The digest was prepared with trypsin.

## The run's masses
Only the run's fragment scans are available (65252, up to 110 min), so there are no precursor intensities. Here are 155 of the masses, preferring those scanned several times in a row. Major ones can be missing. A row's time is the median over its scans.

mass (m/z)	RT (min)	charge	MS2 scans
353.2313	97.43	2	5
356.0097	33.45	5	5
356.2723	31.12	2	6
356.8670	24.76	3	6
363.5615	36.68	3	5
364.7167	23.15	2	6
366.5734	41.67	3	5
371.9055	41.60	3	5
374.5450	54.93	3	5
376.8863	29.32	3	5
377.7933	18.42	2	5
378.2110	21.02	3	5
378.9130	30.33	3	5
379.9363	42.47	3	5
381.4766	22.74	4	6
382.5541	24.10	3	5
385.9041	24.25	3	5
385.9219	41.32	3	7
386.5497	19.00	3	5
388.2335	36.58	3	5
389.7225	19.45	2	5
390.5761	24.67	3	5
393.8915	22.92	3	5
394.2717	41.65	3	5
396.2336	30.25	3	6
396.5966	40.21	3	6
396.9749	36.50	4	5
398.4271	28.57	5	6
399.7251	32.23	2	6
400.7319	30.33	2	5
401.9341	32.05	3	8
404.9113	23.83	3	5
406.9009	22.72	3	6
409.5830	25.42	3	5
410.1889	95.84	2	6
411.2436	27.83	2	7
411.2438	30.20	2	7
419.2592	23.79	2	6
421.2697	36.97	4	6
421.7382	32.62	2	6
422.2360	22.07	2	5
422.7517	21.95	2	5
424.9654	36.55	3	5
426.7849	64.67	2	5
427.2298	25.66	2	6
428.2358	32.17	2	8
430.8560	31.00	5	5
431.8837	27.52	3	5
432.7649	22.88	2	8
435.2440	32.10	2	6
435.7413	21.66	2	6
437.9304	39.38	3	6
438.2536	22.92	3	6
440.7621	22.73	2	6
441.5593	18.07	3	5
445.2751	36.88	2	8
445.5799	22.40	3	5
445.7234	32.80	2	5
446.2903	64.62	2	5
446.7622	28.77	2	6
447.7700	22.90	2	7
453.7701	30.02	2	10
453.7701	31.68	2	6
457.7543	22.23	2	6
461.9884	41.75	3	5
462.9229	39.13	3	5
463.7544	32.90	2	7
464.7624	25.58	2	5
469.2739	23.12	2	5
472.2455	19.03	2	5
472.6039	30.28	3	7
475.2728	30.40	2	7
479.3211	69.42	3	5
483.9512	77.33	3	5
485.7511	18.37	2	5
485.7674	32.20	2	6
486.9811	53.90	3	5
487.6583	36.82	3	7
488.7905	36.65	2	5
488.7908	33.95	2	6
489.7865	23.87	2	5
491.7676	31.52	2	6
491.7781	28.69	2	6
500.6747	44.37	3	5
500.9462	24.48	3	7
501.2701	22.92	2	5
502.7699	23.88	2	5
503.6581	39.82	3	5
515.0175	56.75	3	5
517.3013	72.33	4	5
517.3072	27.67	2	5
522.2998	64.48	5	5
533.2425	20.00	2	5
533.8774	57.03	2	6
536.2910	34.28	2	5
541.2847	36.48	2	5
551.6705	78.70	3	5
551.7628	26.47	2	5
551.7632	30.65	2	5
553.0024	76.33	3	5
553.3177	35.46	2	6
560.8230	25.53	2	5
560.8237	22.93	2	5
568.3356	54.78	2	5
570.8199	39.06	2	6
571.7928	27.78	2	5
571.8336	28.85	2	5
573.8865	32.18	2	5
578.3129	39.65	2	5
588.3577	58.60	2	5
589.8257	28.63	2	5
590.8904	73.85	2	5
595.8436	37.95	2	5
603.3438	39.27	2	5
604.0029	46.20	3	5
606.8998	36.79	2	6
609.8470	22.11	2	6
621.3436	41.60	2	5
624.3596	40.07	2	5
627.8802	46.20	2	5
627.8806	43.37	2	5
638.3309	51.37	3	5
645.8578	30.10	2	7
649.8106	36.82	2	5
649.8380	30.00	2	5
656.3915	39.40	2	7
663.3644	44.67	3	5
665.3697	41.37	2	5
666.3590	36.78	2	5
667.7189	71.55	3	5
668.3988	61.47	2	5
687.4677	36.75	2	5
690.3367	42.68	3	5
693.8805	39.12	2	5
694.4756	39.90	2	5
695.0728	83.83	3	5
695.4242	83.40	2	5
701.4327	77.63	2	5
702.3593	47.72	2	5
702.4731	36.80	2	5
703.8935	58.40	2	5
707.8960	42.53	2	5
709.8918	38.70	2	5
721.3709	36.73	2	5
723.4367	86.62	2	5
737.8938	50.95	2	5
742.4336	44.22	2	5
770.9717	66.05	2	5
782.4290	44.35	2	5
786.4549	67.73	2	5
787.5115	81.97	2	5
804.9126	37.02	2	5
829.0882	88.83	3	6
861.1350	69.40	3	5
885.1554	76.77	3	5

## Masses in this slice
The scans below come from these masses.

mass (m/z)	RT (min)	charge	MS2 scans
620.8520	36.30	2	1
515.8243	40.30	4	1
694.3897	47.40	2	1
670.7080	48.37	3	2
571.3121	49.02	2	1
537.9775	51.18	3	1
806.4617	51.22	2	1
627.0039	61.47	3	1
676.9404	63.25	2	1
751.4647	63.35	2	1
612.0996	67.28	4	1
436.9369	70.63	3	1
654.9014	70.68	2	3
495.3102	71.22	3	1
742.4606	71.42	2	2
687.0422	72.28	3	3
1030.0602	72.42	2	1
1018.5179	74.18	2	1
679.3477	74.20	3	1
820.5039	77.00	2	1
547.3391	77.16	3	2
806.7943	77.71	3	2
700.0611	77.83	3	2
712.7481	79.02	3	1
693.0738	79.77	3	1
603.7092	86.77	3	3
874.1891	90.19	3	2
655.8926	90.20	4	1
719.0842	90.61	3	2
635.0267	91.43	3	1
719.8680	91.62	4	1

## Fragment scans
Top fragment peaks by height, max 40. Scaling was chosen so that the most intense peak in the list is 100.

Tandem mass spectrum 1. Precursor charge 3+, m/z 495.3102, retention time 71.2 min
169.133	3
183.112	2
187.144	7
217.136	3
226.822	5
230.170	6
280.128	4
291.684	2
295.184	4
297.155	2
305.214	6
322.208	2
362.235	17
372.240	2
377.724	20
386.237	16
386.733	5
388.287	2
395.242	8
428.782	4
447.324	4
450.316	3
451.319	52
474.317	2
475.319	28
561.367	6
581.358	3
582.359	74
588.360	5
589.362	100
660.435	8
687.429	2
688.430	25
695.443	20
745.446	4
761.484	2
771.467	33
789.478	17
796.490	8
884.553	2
Suggested sequence: [TMTpro]-GLNVTIMK[TMTpro]
Estimated confidence: very strong
Matched peaks: 291.684: y_2++ | 305.214: intact tag | 362.235: b_1+ | 447.324: a_2+ | 451.319: y_1+ | 475.319: b_2+ | 561.367: a_3+ | 582.359: y_2+ | 589.362: b_3+ | 660.435: a_4+ | 688.430: b_4+ | 695.443: y_3+ | 761.484: a_5+ | 771.467: b_5-H2O+ | 789.478: b_5+ | 796.490: y_4+ | 884.553: b_6-H2O+

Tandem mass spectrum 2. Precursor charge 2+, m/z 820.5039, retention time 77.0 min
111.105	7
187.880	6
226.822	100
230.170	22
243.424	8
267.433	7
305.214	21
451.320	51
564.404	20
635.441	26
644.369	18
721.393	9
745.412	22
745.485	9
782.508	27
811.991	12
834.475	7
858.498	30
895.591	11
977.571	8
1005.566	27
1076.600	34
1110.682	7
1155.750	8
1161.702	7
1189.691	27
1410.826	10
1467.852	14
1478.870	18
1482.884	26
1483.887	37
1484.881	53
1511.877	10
Suggested sequence: [TMTpro]-PQNTLFAIK[TMTpro]
Estimated confidence: very strong
Matched peaks: 305.214: intact tag | 451.320: y_1+ | 564.404: y_2+ | 635.441: y_3+ | 644.369: b_3+ | 745.412: b_4+ | 782.508: y_4+ | 811.991: parent-NH3++ | 858.498: b_5+ | 895.591: y_5+ | 977.571: a_6+ | 1005.566: b_6+ | 1076.600: b_7+ | 1110.682: y_7+ | 1189.691: b_8+

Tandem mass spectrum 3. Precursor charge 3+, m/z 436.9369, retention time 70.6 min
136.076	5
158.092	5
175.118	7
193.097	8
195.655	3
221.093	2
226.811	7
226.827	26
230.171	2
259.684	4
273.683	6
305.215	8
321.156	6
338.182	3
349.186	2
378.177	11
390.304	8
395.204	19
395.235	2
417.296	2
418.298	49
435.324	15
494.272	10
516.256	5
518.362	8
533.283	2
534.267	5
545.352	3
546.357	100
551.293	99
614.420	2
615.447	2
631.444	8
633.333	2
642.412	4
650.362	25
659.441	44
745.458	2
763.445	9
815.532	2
Suggested sequence: [TMTpro]-LQLVGVGYR
Estimated confidence: very strong
Matched peaks: 136.076: Imm-Y | 158.092: y_1-NH3+ | 175.118: y_1+ | 193.097: internal-GY-CO | 221.093: internal-GY | 305.215: intact tag | 321.156: y_2-NH3+ | 338.182: y_2+ | 378.177: y_3-NH3+ | 390.304: a_1+ | 395.204: y_3+ | 418.298: b_1+ | 494.272: y_4+ | 518.362: a_2+ | 534.267: y_5-NH3+ | 546.357: b_2+ | 551.293: y_5+ | 631.444: a_3+ | 633.333: y_6-NH3+ | 642.412: b_3-NH3+ | 650.362: y_6+ | 659.441: b_3+ | 763.445: y_7+ | 815.532: b_5+

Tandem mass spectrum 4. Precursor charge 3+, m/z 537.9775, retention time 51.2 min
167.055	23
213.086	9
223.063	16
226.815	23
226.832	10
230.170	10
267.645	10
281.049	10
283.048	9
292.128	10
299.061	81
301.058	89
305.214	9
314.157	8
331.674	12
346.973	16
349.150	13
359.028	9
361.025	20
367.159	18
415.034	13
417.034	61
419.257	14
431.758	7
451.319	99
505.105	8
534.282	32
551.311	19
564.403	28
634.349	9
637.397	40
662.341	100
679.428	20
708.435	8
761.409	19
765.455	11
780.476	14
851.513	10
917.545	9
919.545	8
Suggested sequence: [TMTpro]-NDQVATDLK[TMTpro]
Estimated confidence: very strong
Matched peaks: 305.214: intact tag | 419.257: b_1+ | 451.319: y_1+ | 534.282: b_2+ | 564.403: y_2+ | 634.349: a_3+ | 662.341: b_3+ | 679.428: y_3+ | 761.409: b_4+ | 780.476: y_4+ | 851.513: y_5+

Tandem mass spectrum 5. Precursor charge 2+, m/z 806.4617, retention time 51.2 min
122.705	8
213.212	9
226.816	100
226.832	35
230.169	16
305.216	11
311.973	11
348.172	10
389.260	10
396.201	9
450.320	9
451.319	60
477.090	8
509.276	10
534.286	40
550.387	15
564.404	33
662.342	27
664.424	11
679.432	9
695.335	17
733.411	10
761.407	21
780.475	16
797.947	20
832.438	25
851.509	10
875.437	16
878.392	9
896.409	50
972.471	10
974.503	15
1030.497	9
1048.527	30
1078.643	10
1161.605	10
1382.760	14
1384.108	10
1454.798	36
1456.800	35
Same neutral mass as scan 4, in a different charge state and at about the same time. Shared peaks include that scan's b_2+, b_3+, b_4+, y_1+, y_2+, y_3+, y_4+ and y_5+.
Suggested sequence: [TMTpro]-NDQVATDLK[TMTpro]
Estimated confidence: very strong
Matched peaks: 305.216: intact tag | 451.319: y_1+ | 534.286: b_2+ | 564.404: y_2+ | 662.342: b_3+ | 679.432: y_3+ | 733.411: a_4+ | 761.407: b_4+ | 780.475: y_4+ | 797.947: parent-NH3++ | 832.438: b_5+ | 851.509: y_5+ | 1030.497: b_7-H2O+ | 1048.527: b_7+ | 1078.643: y_7+ | 1161.605: b_8+

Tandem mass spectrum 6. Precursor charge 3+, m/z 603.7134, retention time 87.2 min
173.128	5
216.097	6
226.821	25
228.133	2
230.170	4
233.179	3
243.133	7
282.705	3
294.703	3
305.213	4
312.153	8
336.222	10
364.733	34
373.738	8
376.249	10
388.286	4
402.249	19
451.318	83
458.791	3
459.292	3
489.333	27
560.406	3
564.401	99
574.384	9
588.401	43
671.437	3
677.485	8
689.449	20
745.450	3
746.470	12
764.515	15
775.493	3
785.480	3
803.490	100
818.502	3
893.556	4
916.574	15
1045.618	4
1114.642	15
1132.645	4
Suggested sequence: [TMTpro]-ALVTGGLESILK[TMTpro]
Estimated confidence: moderate
Other candidates: [TMTpro]-ALVTGGLESLLK[TMTpro], very weak
Matched peaks for the leading candidate: 216.097: internal-TGG | 228.133: internal-GGL | 243.133: internal-LE | 282.705: y_2++ | 305.213: intact tag | 376.249: b_1+ | 451.318: y_1+ | 489.333: b_2+ | 560.406: a_3+ | 564.401: y_2+ | 588.401: b_3+ | 671.437: b_4-H2O+ | 677.485: y_3+ | 689.449: b_4+ | 746.470: b_5+ | 764.515: y_4+ | 775.493: a_6+ | 785.480: b_6-H2O+ | 803.490: b_6+ | 893.556: y_5+ | 916.574: b_7+ | 1045.618: b_8+ | 1114.642: b_9-H2O+ | 1132.645: b_9+

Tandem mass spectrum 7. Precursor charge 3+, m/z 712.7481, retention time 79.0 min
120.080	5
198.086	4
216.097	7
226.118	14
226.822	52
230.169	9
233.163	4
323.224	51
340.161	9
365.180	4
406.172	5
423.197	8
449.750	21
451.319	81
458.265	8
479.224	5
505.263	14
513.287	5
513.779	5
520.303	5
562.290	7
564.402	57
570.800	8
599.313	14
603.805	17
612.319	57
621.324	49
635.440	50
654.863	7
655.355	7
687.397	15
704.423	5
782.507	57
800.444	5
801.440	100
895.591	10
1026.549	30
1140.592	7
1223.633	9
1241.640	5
Against scan 2, the neutral mass is about 496.23 Da heavier. The peaks in common include scan 2's y_1+, y_2+, y_3+, y_4+ and y_5+. Moved by the same mass: scan 2's b_3+ to 1140.592 (b_8+ here), b_4+ to 1241.640 (b_9+ here).
Suggested sequence: [TMTpro]-QAVTN[Ammonia-loss]PQNTLFAIK[TMTpro]
Estimated confidence: weak
Other candidates: [TMTpro]-Q[Ammonia-loss]AVTNPQNTLFAIK[TMTpro], very weak
Matched peaks for the leading candidate: 120.080: Imm-F | 198.086: internal-NT-H2O | 216.097: internal-NT | 226.118: internal-PQ | 340.161: internal-PQN | 451.319: y_1+ | 564.402: y_2+ | 635.440: y_3+ | 687.397: b_4-NH3+ | 704.423: b_4+ | 782.507: y_4+ | 801.440: b_5+ | 895.591: y_5+ | 1026.549: b_7+ | 1140.592: b_8+ | 1223.633: b_9-H2O+ | 1241.640: b_9+

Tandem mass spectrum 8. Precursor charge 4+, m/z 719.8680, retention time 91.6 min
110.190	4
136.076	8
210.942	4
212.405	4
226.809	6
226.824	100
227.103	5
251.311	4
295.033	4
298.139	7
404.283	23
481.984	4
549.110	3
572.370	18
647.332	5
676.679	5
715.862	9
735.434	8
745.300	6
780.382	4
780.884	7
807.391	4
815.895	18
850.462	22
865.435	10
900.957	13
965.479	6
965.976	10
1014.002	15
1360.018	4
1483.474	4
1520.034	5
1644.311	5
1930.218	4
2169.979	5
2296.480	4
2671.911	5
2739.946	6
Suggested sequence: [TMTpro]-VPAYDPEAVAEHAIGMMMTLNRR
Estimated confidence: very strong
Matched peaks: 136.076: Imm-Y | 227.103: internal-PE | 298.139: internal-PEA | 404.283: b_1+ | 572.370: b_3+ | 647.332: y_11++ | 715.862: y_12++ | 735.434: b_4+ | 780.382: y_13++ | 780.884: y_13++ M+1 | 807.391: y_14-NH3++ | 815.895: y_14++ | 850.462: b_5+ | 865.435: y_15++ | 900.957: y_16++ | 965.479: y_17++ | 965.976: y_17++ M+1 | 1014.002: y_18++

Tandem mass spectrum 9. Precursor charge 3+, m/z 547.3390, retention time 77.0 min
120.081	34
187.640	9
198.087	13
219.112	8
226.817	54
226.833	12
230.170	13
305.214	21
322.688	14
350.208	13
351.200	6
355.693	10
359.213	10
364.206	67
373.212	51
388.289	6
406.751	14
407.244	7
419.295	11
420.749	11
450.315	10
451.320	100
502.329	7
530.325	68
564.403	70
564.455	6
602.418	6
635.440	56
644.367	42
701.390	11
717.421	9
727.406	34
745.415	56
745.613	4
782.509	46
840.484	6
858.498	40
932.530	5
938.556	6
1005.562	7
The same neutral mass as scan 2, in a different charge state and at about the same time. The peaks in common include scan 2's b_3+, b_4+, b_5+, b_6+, y_1+, y_2+, y_3+ and y_4+.
Suggested sequence: [TMTpro]-PQNTLFAIK[TMTpro]
Estimated confidence: very strong
Matched peaks: 120.081: Imm-F | 219.112: internal-FA | 305.214: intact tag | 451.320: y_1+ | 502.329: a_2+ | 530.325: b_2+ | 564.403: y_2+ | 635.440: y_3+ | 644.367: b_3+ | 717.421: a_4+ | 727.406: b_4-H2O+ | 745.415: b_4+ | 782.509: y_4+ | 840.484: b_5-H2O+ | 858.498: b_5+ | 1005.562: b_6+

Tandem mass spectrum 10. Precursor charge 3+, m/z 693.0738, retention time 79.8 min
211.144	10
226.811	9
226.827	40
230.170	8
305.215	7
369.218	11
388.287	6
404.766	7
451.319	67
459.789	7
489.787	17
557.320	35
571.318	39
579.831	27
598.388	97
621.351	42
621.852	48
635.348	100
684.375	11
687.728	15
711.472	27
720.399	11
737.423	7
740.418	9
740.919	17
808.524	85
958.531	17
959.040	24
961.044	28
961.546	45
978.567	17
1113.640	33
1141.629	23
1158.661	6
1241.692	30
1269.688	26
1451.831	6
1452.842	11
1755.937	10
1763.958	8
Suggested sequence: [TMTpro]-RFELAGYQPLFK[TMTpro]
Estimated confidence: very strong
Matched peaks: 211.144: internal-PL | 305.215: intact tag | 369.218: b_3++ | 404.766: y_4++ | 451.319: y_1+ | 489.787: b_6++ | 571.318: b_7++ | 598.388: y_2+ | 635.348: b_8++ | 711.472: y_3+ | 720.399: b_3-NH3+ | 737.423: b_3+ | 740.418: b_10++ | 808.524: y_4+ | 961.546: b_6-NH3+ | 978.567: b_6+ | 1113.640: a_7+ | 1141.629: b_7+ | 1241.692: a_8+ | 1269.688: b_8+ | 1451.831: y_10-H2O+ | 1452.842: y_10-H2O+ M+1

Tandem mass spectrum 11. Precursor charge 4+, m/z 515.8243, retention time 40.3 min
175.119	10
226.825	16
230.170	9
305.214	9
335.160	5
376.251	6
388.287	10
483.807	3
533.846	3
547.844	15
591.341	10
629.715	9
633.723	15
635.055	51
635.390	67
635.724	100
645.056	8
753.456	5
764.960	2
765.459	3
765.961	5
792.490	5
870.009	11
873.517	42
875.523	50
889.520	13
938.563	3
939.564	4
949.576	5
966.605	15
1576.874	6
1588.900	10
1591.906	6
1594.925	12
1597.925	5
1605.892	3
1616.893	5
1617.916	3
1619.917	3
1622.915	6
Suggested sequence: [TMTpro]-ATNAK[TMTpro]PVYK[TMTpro]R
Estimated confidence: strong
Matched peaks: 175.119: y_1+ | 305.214: intact tag | 376.251: b_1+ | 483.807: y_5++ | 547.844: b_5++ | 591.341: b_3+ | 753.456: y_3-NH3+ | 792.490: y_8++ | 949.576: y_5-NH3+ | 966.605: y_5+

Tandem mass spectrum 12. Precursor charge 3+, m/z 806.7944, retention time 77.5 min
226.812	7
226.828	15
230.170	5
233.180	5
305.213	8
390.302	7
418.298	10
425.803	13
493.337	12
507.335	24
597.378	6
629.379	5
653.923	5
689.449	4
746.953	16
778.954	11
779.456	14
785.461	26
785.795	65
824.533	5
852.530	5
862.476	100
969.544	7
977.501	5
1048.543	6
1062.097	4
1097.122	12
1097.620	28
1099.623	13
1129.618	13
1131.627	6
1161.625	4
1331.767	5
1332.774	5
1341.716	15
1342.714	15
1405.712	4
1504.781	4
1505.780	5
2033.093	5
Suggested sequence: [TMTpro]-IK[TMTpro]YPM[Oxidation]LADPTFQLTR
Estimated confidence: very strong
Matched peaks: 305.213: intact tag | 390.302: a_1+ | 418.298: b_1+ | 425.803: b_2++ | 507.335: b_3++ | 629.379: b_5++ | 778.954: b_8++ | 779.456: b_8++ M+1 | 785.461: parent-CH4SO+++ | 785.795: parent-CH4SO+++ M+1 | 862.476: y_7+ | 977.501: y_8+ | 1048.543: y_9+ | 1161.625: y_10+ | 1341.716: y_12-CH4SO+ | 1342.714: y_12-CH4SO+ M+1 | 1405.712: y_12+ | 1504.781: y_13-CH4SO+ | 1505.780: y_13-CH4SO+ M+1

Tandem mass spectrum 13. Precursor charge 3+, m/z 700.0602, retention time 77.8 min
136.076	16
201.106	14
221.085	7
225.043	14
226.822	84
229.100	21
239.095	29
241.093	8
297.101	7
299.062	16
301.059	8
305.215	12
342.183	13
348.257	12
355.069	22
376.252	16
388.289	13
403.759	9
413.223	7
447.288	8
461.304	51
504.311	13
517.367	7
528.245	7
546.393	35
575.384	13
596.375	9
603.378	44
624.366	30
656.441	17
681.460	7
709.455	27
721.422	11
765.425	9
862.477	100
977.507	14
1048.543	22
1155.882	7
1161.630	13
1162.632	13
Relative to scan 12, the neutral mass is about 320.20 Da lighter. The peaks in common include scan 12's y_7+, y_8+, y_9+ and y_10+.
Suggested sequence: IK[TMTpro]YPMLADPTFQLTR
Estimated confidence: very strong
Matched peaks: 136.076: Imm-Y | 305.215: intact tag | 342.183: internal-PML | 403.759: b_4++ | 413.223: internal-PMLA | 528.245: internal-PMLAD | 546.393: b_2+ | 681.460: a_3+ | 709.455: b_3+ | 765.425: y_6+ | 862.477: y_7+ | 977.507: y_8+ | 1048.543: y_9+ | 1161.630: y_10+ | 1162.632: y_10+ M+1

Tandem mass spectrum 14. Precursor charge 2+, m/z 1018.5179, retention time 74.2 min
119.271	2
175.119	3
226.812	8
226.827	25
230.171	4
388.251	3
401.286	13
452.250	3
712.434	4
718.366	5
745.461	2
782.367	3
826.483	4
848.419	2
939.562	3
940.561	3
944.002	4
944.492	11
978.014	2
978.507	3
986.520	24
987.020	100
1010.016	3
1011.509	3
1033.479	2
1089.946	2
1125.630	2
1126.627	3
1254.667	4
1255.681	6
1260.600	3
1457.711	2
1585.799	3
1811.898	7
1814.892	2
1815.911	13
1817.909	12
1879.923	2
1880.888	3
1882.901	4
Suggested sequence: [TMTpro]-M[Oxidation]QSDEGEINPVDILR
Estimated confidence: strong
Matched peaks: 175.119: y_1+ | 401.286: y_3+ | 452.250: b_1+ | 712.434: y_6+ | 718.366: b_4-CH4SO+ | 782.367: b_4+ | 826.483: y_7+ | 939.562: y_8+ | 986.520: parent-CH4SO++ | 1033.479: b_7-CH4SO+ | 1125.630: y_10+ | 1254.667: y_11+ | 1255.681: y_11+ M+1 | 1260.600: b_9-CH4SO+

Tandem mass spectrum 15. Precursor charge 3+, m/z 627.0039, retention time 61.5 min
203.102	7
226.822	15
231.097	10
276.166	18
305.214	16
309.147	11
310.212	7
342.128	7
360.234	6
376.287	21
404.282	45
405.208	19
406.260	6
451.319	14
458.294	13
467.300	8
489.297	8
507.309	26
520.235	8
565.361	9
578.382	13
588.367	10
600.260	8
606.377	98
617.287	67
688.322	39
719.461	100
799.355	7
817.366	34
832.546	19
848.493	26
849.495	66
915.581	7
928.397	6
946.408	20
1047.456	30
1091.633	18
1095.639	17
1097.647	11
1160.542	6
Suggested sequence: [TMTpro]-TTVLLTEEAPDETR
Estimated confidence: very strong
Matched peaks: 203.102: internal-TE-CO | 231.097: internal-TE | 276.166: y_2+ | 305.214: intact tag | 309.147: y_5++ | 342.128: internal-PDE | 405.208: y_3+ | 406.260: b_1+ | 489.297: b_2-H2O+ | 507.309: b_2+ | 520.235: y_4+ | 578.382: a_3+ | 588.367: b_3-H2O+ | 600.260: y_5-NH3+ | 606.377: b_3+ | 617.287: y_5+ | 688.322: y_6+ | 719.461: b_4+ | 799.355: y_7-H2O+ | 817.366: y_7+ | 832.546: b_5+ | 915.581: b_6-H2O+ | 928.397: y_8-H2O+ | 946.408: y_8+ | 1047.456: y_9+ | 1160.542: y_10+

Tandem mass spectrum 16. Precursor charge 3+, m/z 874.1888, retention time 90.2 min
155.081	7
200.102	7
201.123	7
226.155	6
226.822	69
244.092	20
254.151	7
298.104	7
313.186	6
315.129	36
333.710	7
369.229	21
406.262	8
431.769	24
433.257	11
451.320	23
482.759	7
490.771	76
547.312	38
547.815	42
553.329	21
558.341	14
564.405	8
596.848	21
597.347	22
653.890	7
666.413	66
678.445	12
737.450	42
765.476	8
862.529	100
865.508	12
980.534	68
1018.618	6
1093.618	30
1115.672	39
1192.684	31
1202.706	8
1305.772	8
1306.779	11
Suggested sequence: [TMTpro]-TFIAQDLVILSPGVPSNLK[TMTpro]
Estimated confidence: very strong
Matched peaks: 155.081: internal-PG | 200.102: internal-AQ | 201.123: internal-LS | 244.092: internal-QD | 254.151: internal-PGV | 313.186: internal-IAQ | 315.129: internal-AQD | 406.262: b_1+ | 431.769: y_5++ | 451.320: y_1+ | 553.329: b_2+ | 558.341: y_8++ | 564.405: y_2+ | 666.413: b_3+ | 678.445: y_3+ | 737.450: b_4+ | 765.476: y_4+ | 862.529: y_5+ | 865.508: b_5+ | 980.534: b_6+ | 1018.618: y_7+ | 1093.618: b_7+ | 1115.672: y_8+ | 1192.684: b_8+ | 1202.706: y_9+ | 1305.772: b_9+ | 1306.779: b_9+ M+1

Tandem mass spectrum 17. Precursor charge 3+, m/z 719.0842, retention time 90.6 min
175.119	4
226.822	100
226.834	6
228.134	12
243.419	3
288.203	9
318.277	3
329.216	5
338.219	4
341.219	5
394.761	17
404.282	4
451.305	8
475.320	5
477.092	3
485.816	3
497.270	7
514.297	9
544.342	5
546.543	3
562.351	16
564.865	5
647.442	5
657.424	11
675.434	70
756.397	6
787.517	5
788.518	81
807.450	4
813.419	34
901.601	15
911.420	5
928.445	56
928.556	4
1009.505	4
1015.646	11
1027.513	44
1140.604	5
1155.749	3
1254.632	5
Suggested sequence: [TMTpro]-VASLIINIVN[Deamidated]GGANPELR
Estimated confidence: very strong
Matched peaks: 175.119: y_1+ | 228.134: internal-IN | 288.203: y_2+ | 341.219: internal-IIN | 404.282: b_1+ | 475.320: b_2+ | 497.270: y_4-NH3+ | 514.297: y_4+ | 544.342: b_3-H2O+ | 562.351: b_3+ | 647.442: a_4+ | 657.424: b_4-H2O+ | 675.434: b_4+ | 756.397: y_7+ | 788.518: b_5+ | 813.419: y_8+ | 901.601: b_6+ | 911.420: y_9-NH3+ | 928.445: y_9+ | 1009.505: y_10-H2O+ | 1015.646: b_7+ | 1027.513: y_10+ | 1140.604: y_11+ | 1254.632: y_12+

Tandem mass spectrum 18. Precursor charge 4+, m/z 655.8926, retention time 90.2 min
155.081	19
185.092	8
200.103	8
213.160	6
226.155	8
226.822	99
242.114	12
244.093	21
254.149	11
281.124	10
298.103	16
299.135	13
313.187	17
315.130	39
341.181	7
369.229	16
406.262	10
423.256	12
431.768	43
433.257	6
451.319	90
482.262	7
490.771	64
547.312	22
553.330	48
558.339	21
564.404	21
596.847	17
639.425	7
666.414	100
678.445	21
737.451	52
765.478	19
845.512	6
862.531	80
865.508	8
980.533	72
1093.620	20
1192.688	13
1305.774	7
The same neutral mass as scan 16, in a different charge state and at about the same time. The peaks in common include that scan's b_9+, y_1+, y_2+, y_3+, y_4+, y_5+, y_5++ and y_8++.
Suggested sequence: [TMTpro]-TFIAQDLVILSPGVPSNLK[TMTpro]
Estimated confidence: very strong
Matched peaks: 155.081: internal-PG | 185.092: internal-SP | 200.103: internal-AQ | 213.160: internal-LV | 242.114: internal-SPG | 244.093: internal-QD | 254.149: internal-PGV | 281.124: internal-PSN-H2O | 299.135: internal-PSN | 313.187: internal-IAQ | 315.130: internal-AQD | 341.181: internal-SPGV | 406.262: b_1+ | 423.256: y_5-NH3++ | 431.768: y_5++ | 451.319: y_1+ | 553.330: b_2+ | 558.339: y_8++ | 564.404: y_2+ | 666.414: b_3+ | 678.445: y_3+ | 737.451: b_4+ | 765.478: y_4+ | 845.512: y_5-NH3+ | 862.531: y_5+ | 865.508: b_5+ | 980.533: b_6+ | 1093.620: b_7+ | 1192.688: b_8+ | 1305.774: b_9+

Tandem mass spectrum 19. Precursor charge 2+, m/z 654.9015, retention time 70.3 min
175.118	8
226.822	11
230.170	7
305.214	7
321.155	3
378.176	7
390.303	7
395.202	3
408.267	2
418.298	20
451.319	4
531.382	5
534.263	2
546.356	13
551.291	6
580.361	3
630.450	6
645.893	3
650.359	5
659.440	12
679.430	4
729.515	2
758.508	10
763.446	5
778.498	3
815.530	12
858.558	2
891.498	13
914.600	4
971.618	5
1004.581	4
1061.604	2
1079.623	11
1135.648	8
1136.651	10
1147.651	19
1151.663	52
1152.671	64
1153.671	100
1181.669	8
Same neutral mass as scan 3, at another charge and at about the same time. The peaks in common include scan 3's b_2+, b_3+, b_5+, y_1+, y_3+, y_5+, y_6+ and y_7+.
Suggested sequence: [TMTpro]-LQLVGVGYR
Estimated confidence: very strong
Matched peaks: 175.118: y_1+ | 305.214: intact tag | 321.155: y_2-NH3+ | 378.176: y_3-NH3+ | 390.303: a_1+ | 395.202: y_3+ | 418.298: b_1+ | 534.263: y_5-NH3+ | 546.356: b_2+ | 551.291: y_5+ | 645.893: parent-H2O++ | 650.359: y_6+ | 659.440: b_3+ | 758.508: b_4+ | 763.446: y_7+ | 815.530: b_5+ | 891.498: y_8+ | 914.600: b_6+ | 971.618: b_7+

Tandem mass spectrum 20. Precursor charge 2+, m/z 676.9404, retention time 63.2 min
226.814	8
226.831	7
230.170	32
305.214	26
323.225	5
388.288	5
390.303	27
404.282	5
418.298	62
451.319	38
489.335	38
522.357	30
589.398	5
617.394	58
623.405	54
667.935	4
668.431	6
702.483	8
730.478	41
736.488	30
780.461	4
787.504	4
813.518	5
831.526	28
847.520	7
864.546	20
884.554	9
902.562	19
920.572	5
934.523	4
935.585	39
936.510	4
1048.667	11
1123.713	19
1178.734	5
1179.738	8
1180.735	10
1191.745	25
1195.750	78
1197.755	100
Suggested sequence: [TMTpro]-LAQLTAK[TMTpro]
Estimated confidence: very strong
Matched peaks: 305.214: intact tag | 390.303: a_1+ | 418.298: b_1+ | 451.319: y_1+ | 489.335: b_2+ | 522.357: y_2+ | 589.398: a_3+ | 617.394: b_3+ | 623.405: y_3+ | 667.935: parent-H2O++ | 668.431: parent-NH3++ | 702.483: a_4+ | 730.478: b_4+ | 736.488: y_4+ | 813.518: b_5-H2O+ | 831.526: b_5+ | 847.520: y_5-NH3+ | 864.546: y_5+ | 884.554: b_6-H2O+ | 902.562: b_6+ | 935.585: y_6+

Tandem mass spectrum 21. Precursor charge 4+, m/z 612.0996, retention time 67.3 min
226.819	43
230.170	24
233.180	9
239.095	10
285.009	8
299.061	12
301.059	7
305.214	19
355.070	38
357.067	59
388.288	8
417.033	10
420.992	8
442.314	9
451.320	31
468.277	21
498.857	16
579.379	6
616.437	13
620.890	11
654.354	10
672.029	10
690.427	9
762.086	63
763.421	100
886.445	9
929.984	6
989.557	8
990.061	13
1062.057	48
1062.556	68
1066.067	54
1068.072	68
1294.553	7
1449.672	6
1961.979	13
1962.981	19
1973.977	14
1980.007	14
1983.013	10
Suggested sequence: [TMTpro]-YWTMYREDLK[TMTpro]K[TMTpro]
Estimated confidence: strong
Matched peaks: 305.214: intact tag | 442.314: y_2++ | 451.320: y_1+ | 468.277: b_1+ | 498.857: y_3++ | 620.890: y_5++ | 654.354: b_2+ | 690.427: y_6-NH3++ | 886.445: b_4+ | 989.557: y_10++ | 990.061: y_10++ M+1 | 1449.672: b_8+

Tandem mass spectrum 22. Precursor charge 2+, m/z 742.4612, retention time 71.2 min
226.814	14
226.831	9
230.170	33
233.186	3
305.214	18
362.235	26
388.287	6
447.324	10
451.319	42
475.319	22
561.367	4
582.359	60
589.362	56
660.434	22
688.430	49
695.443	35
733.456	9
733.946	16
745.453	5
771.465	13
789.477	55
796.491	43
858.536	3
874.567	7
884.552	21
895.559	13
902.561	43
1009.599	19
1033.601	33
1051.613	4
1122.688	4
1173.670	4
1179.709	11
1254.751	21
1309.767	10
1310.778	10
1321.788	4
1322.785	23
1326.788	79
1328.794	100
The same neutral mass as scan 1, in a different charge state and at about the same time. The peaks in common include scan 1's b_2+, b_3+, b_4+, b_5+, y_1+, y_2+, y_3+ and y_4+.
Suggested sequence: [TMTpro]-GLNVTIMK[TMTpro]
Estimated confidence: very strong
Matched peaks: 305.214: intact tag | 362.235: b_1+ | 447.324: a_2+ | 451.319: y_1+ | 475.319: b_2+ | 561.367: a_3+ | 582.359: y_2+ | 589.362: b_3+ | 660.434: a_4+ | 688.430: b_4+ | 695.443: y_3+ | 733.456: parent-H2O++ | 733.946: parent-NH3++ | 771.465: b_5-H2O+ | 789.477: b_5+ | 796.491: y_4+ | 874.567: a_6+ | 884.552: b_6-H2O+ | 895.559: y_5+ | 902.561: b_6+ | 1009.599: y_6+ | 1033.601: b_7+ | 1122.688: y_7+

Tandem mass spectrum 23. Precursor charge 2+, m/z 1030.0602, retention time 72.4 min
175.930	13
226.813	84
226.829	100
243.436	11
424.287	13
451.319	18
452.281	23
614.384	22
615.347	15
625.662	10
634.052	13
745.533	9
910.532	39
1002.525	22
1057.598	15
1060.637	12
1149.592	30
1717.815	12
Suggested sequence: [TMTpro]-FYTGTQFPAQYK[TMTpro]
Estimated confidence: very strong
Matched peaks: 424.287: a_1+ | 451.319: y_1+ | 452.281: b_1+ | 614.384: y_2+ | 615.347: b_2+ | 910.532: y_5+ | 1002.525: b_6+ | 1057.598: y_6+ | 1149.592: b_7+

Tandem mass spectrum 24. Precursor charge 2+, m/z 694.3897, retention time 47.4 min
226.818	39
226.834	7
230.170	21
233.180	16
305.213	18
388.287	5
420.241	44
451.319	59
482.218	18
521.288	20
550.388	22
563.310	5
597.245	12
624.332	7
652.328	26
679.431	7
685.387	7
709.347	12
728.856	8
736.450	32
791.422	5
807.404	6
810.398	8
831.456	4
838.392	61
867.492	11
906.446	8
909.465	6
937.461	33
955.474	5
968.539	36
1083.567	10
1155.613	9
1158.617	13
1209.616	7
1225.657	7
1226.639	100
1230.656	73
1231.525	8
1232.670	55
Suggested sequence: [TMTpro]-DTMGEVK[TMTpro]
Estimated confidence: very strong
Matched peaks: 305.213: intact tag | 420.241: b_1+ | 451.319: y_1+ | 521.288: b_2+ | 550.388: y_2+ | 624.332: a_3+ | 652.328: b_3+ | 679.431: y_3+ | 685.387: parent-H2O++ | 709.347: b_4+ | 736.450: y_4+ | 810.398: a_5+ | 838.392: b_5+ | 867.492: y_5+ | 909.465: a_6+ | 937.461: b_6+ | 968.539: y_6+

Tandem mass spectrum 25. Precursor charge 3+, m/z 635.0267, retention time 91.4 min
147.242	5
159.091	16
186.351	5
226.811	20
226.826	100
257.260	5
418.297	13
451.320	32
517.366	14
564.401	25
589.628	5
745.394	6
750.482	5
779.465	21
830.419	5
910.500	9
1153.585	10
Suggested sequence: [TMTpro]-IVFDMNEWLK[TMTpro]
Estimated confidence: very strong
Matched peaks: 159.091: Imm-W | 418.297: b_1+ | 451.320: y_1+ | 517.366: b_2+ | 564.401: y_2+ | 750.482: y_3+ | 779.465: b_4+ | 910.500: b_5+ | 1153.585: b_7+

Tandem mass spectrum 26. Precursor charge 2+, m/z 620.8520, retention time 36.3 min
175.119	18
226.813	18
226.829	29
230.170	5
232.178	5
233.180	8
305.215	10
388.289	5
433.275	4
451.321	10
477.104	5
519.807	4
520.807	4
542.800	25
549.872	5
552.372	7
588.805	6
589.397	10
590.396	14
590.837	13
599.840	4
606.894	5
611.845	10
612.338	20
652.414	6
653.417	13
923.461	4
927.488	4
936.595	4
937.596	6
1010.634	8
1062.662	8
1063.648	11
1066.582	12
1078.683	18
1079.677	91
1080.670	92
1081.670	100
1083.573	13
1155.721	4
Suggested sequence: no confident match

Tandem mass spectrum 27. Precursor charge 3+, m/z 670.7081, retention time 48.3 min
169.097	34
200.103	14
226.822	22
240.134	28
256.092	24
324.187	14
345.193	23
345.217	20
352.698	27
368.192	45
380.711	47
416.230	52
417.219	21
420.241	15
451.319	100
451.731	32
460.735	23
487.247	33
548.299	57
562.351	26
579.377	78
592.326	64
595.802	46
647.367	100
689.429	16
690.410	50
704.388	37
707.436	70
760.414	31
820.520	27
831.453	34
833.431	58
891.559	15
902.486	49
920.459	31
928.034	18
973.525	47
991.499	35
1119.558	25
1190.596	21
Suggested sequence: [TMTpro]-DQVGESAQAIQQK[TMTpro]
Estimated confidence: weak
Other candidates: [TMTpro]-DQVGESAQALQQK[TMTpro], very weak
Matched peaks for the leading candidate: 200.103: internal-AQ | 420.241: b_1+ | 451.319: y_1+ | 548.299: b_2+ | 562.351: y_2-NH3+ | 579.377: y_2+ | 647.367: b_3+ | 689.429: y_3-H2O+ | 690.410: y_3-NH3+ | 704.388: b_4+ | 707.436: y_3+ | 820.520: y_4+ | 833.431: b_5+ | 891.559: y_5+ | 920.459: b_6+ | 991.499: b_7+ | 1119.558: b_8+ | 1190.596: b_9+

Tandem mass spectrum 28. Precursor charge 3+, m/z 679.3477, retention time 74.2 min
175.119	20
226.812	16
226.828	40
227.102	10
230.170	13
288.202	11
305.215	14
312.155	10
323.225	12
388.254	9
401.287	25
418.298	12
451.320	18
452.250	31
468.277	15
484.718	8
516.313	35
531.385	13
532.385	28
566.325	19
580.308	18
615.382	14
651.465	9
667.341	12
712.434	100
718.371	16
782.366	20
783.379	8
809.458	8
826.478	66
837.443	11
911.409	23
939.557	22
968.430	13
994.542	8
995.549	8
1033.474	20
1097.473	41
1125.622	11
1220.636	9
Same neutral mass as scan 14, in a different charge state and at about the same time. Recurring here: scan 14's b_1+, b_4+, y_1+, y_3+, y_6+, y_7+, y_8+ and y_10+.
Suggested sequence: [TMTpro]-M[Oxidation]QSDEGEINPVDILR
Estimated confidence: very strong
Matched peaks: 175.119: y_1+ | 288.202: y_2+ | 305.215: intact tag | 312.155: internal-PVD | 401.287: y_3+ | 452.250: b_1+ | 516.313: y_4+ | 580.308: b_2+ | 615.382: y_5+ | 667.341: b_3+ | 712.434: y_6+ | 718.371: b_4-CH4SO+ | 782.366: b_4+ | 809.458: y_7-NH3+ | 826.478: y_7+ | 911.409: b_5+ | 939.557: y_8+ | 968.430: b_6+ | 1033.474: b_7-CH4SO+ | 1097.473: b_7+ | 1125.622: y_10+

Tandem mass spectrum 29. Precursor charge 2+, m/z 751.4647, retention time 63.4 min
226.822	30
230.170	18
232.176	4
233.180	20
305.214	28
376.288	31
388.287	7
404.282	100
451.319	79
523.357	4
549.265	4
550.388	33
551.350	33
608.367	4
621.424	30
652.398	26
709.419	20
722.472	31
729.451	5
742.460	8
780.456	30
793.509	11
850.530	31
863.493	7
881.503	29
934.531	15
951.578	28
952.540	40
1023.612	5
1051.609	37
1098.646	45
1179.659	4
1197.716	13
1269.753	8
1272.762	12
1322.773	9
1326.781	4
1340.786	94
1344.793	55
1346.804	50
Suggested sequence: [TMTpro]-VFTGATAVK[TMTpro]
Estimated confidence: very strong
Matched peaks: 305.214: intact tag | 376.288: a_1+ | 404.282: b_1+ | 451.319: y_1+ | 523.357: a_2+ | 550.388: y_2+ | 551.350: b_2+ | 621.424: y_3+ | 652.398: b_3+ | 709.419: b_4+ | 722.472: y_4+ | 742.460: parent-H2O++ | 780.456: b_5+ | 793.509: y_5+ | 850.530: y_6+ | 863.493: b_6-H2O+ | 881.503: b_6+ | 934.531: b_7-H2O+ | 951.578: y_7+ | 952.540: b_7+ | 1023.612: a_8+ | 1051.609: b_8+ | 1098.646: y_8+

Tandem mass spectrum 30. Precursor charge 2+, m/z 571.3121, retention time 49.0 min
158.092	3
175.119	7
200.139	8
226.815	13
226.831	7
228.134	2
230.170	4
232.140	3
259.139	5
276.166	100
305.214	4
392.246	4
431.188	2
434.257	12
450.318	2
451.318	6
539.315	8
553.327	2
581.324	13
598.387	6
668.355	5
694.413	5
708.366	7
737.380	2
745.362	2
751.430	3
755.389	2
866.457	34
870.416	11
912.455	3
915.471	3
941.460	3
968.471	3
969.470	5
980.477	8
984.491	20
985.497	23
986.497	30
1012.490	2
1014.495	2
Suggested sequence: [TMTpro]-EFIGDTR
Estimated confidence: very strong
Matched peaks: 158.092: y_1-NH3+ | 175.119: y_1+ | 259.139: y_2-NH3+ | 276.166: y_2+ | 305.214: intact tag | 431.188: y_4-NH3+ | 434.257: b_1+ | 553.327: a_2+ | 581.324: b_2+ | 694.413: b_3+ | 708.366: y_6+ | 751.430: b_4+ | 866.457: b_5+

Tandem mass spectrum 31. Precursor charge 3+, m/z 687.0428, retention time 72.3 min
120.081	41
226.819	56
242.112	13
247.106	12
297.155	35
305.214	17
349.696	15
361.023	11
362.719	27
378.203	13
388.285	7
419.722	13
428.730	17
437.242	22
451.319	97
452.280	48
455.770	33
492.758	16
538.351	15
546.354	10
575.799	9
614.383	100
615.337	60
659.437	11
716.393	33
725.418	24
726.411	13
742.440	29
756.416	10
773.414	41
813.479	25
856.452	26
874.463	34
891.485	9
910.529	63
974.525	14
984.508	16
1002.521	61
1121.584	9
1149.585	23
Same neutral mass as scan 23, in a different charge state and at about the same time. Recurring here: that scan's b_1+, b_6+, b_7+, y_1+, y_2+ and y_5+.
Suggested sequence: [TMTpro]-FYTGTQFPAQYK[TMTpro]
Estimated confidence: very strong
Matched peaks: 120.081: Imm-F | 297.155: internal-PAQ | 305.214: intact tag | 451.319: y_1+ | 452.280: b_1+ | 455.770: y_5++ | 614.383: y_2+ | 716.393: b_3+ | 725.418: y_3-NH3+ | 742.440: y_3+ | 773.414: b_4+ | 813.479: y_4+ | 856.452: b_5-H2O+ | 874.463: b_5+ | 910.529: y_5+ | 974.525: a_6+ | 984.508: b_6-H2O+ | 1002.521: b_6+ | 1149.585: b_7+

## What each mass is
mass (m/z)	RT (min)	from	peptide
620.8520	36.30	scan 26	not assigned
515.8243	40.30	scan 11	[TMTpro]-ATNAK[TMTpro]PVYK[TMTpro]R
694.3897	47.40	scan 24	[TMTpro]-DTMGEVK[TMTpro]
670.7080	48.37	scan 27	[TMTpro]-DQVGESAQAIQQK[TMTpro] (I or L uncertain)
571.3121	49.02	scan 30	[TMTpro]-EFIGDTR
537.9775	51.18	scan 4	[TMTpro]-NDQVATDLK[TMTpro]
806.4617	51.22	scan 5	[TMTpro]-NDQVATDLK[TMTpro]
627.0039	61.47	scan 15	[TMTpro]-TTVLLTEEAPDETR
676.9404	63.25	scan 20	[TMTpro]-LAQLTAK[TMTpro]
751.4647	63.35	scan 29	[TMTpro]-VFTGATAVK[TMTpro]
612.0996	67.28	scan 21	[TMTpro]-YWTMYREDLK[TMTpro]K[TMTpro]
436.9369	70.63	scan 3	[TMTpro]-LQLVGVGYR
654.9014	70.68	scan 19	[TMTpro]-LQLVGVGYR
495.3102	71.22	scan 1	[TMTpro]-GLNVTIMK[TMTpro]
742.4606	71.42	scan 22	[TMTpro]-GLNVTIMK[TMTpro]
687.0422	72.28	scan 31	[TMTpro]-FYTGTQFPAQYK[TMTpro]
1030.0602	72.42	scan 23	[TMTpro]-FYTGTQFPAQYK[TMTpro]
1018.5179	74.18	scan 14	[TMTpro]-M[Oxidation]QSDEGEINPVDILR
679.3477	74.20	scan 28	[TMTpro]-M[Oxidation]QSDEGEINPVDILR
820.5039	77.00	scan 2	[TMTpro]-PQNTLFAIK[TMTpro]
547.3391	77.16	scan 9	[TMTpro]-PQNTLFAIK[TMTpro]
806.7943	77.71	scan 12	[TMTpro]-IK[TMTpro]YPM[Oxidation]LADPTFQLTR
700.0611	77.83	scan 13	IK[TMTpro]YPMLADPTFQLTR
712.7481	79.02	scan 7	[TMTpro]-QAVTN[Ammonia-loss]PQNTLFAIK[TMTpro] (uncertain)
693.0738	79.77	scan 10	[TMTpro]-RFELAGYQPLFK[TMTpro]
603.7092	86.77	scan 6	[TMTpro]-ALVTGGLESILK[TMTpro] (I or L uncertain)
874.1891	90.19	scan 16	[TMTpro]-TFIAQDLVILSPGVPSNLK[TMTpro]
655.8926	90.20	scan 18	[TMTpro]-TFIAQDLVILSPGVPSNLK[TMTpro]
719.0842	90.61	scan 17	[TMTpro]-VASLIINIVN[Deamidated]GGANPELR
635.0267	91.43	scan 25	[TMTpro]-IVFDMNEWLK[TMTpro]
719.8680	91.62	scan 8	[TMTpro]-VPAYDPEAVAEHAIGMMMTLNRR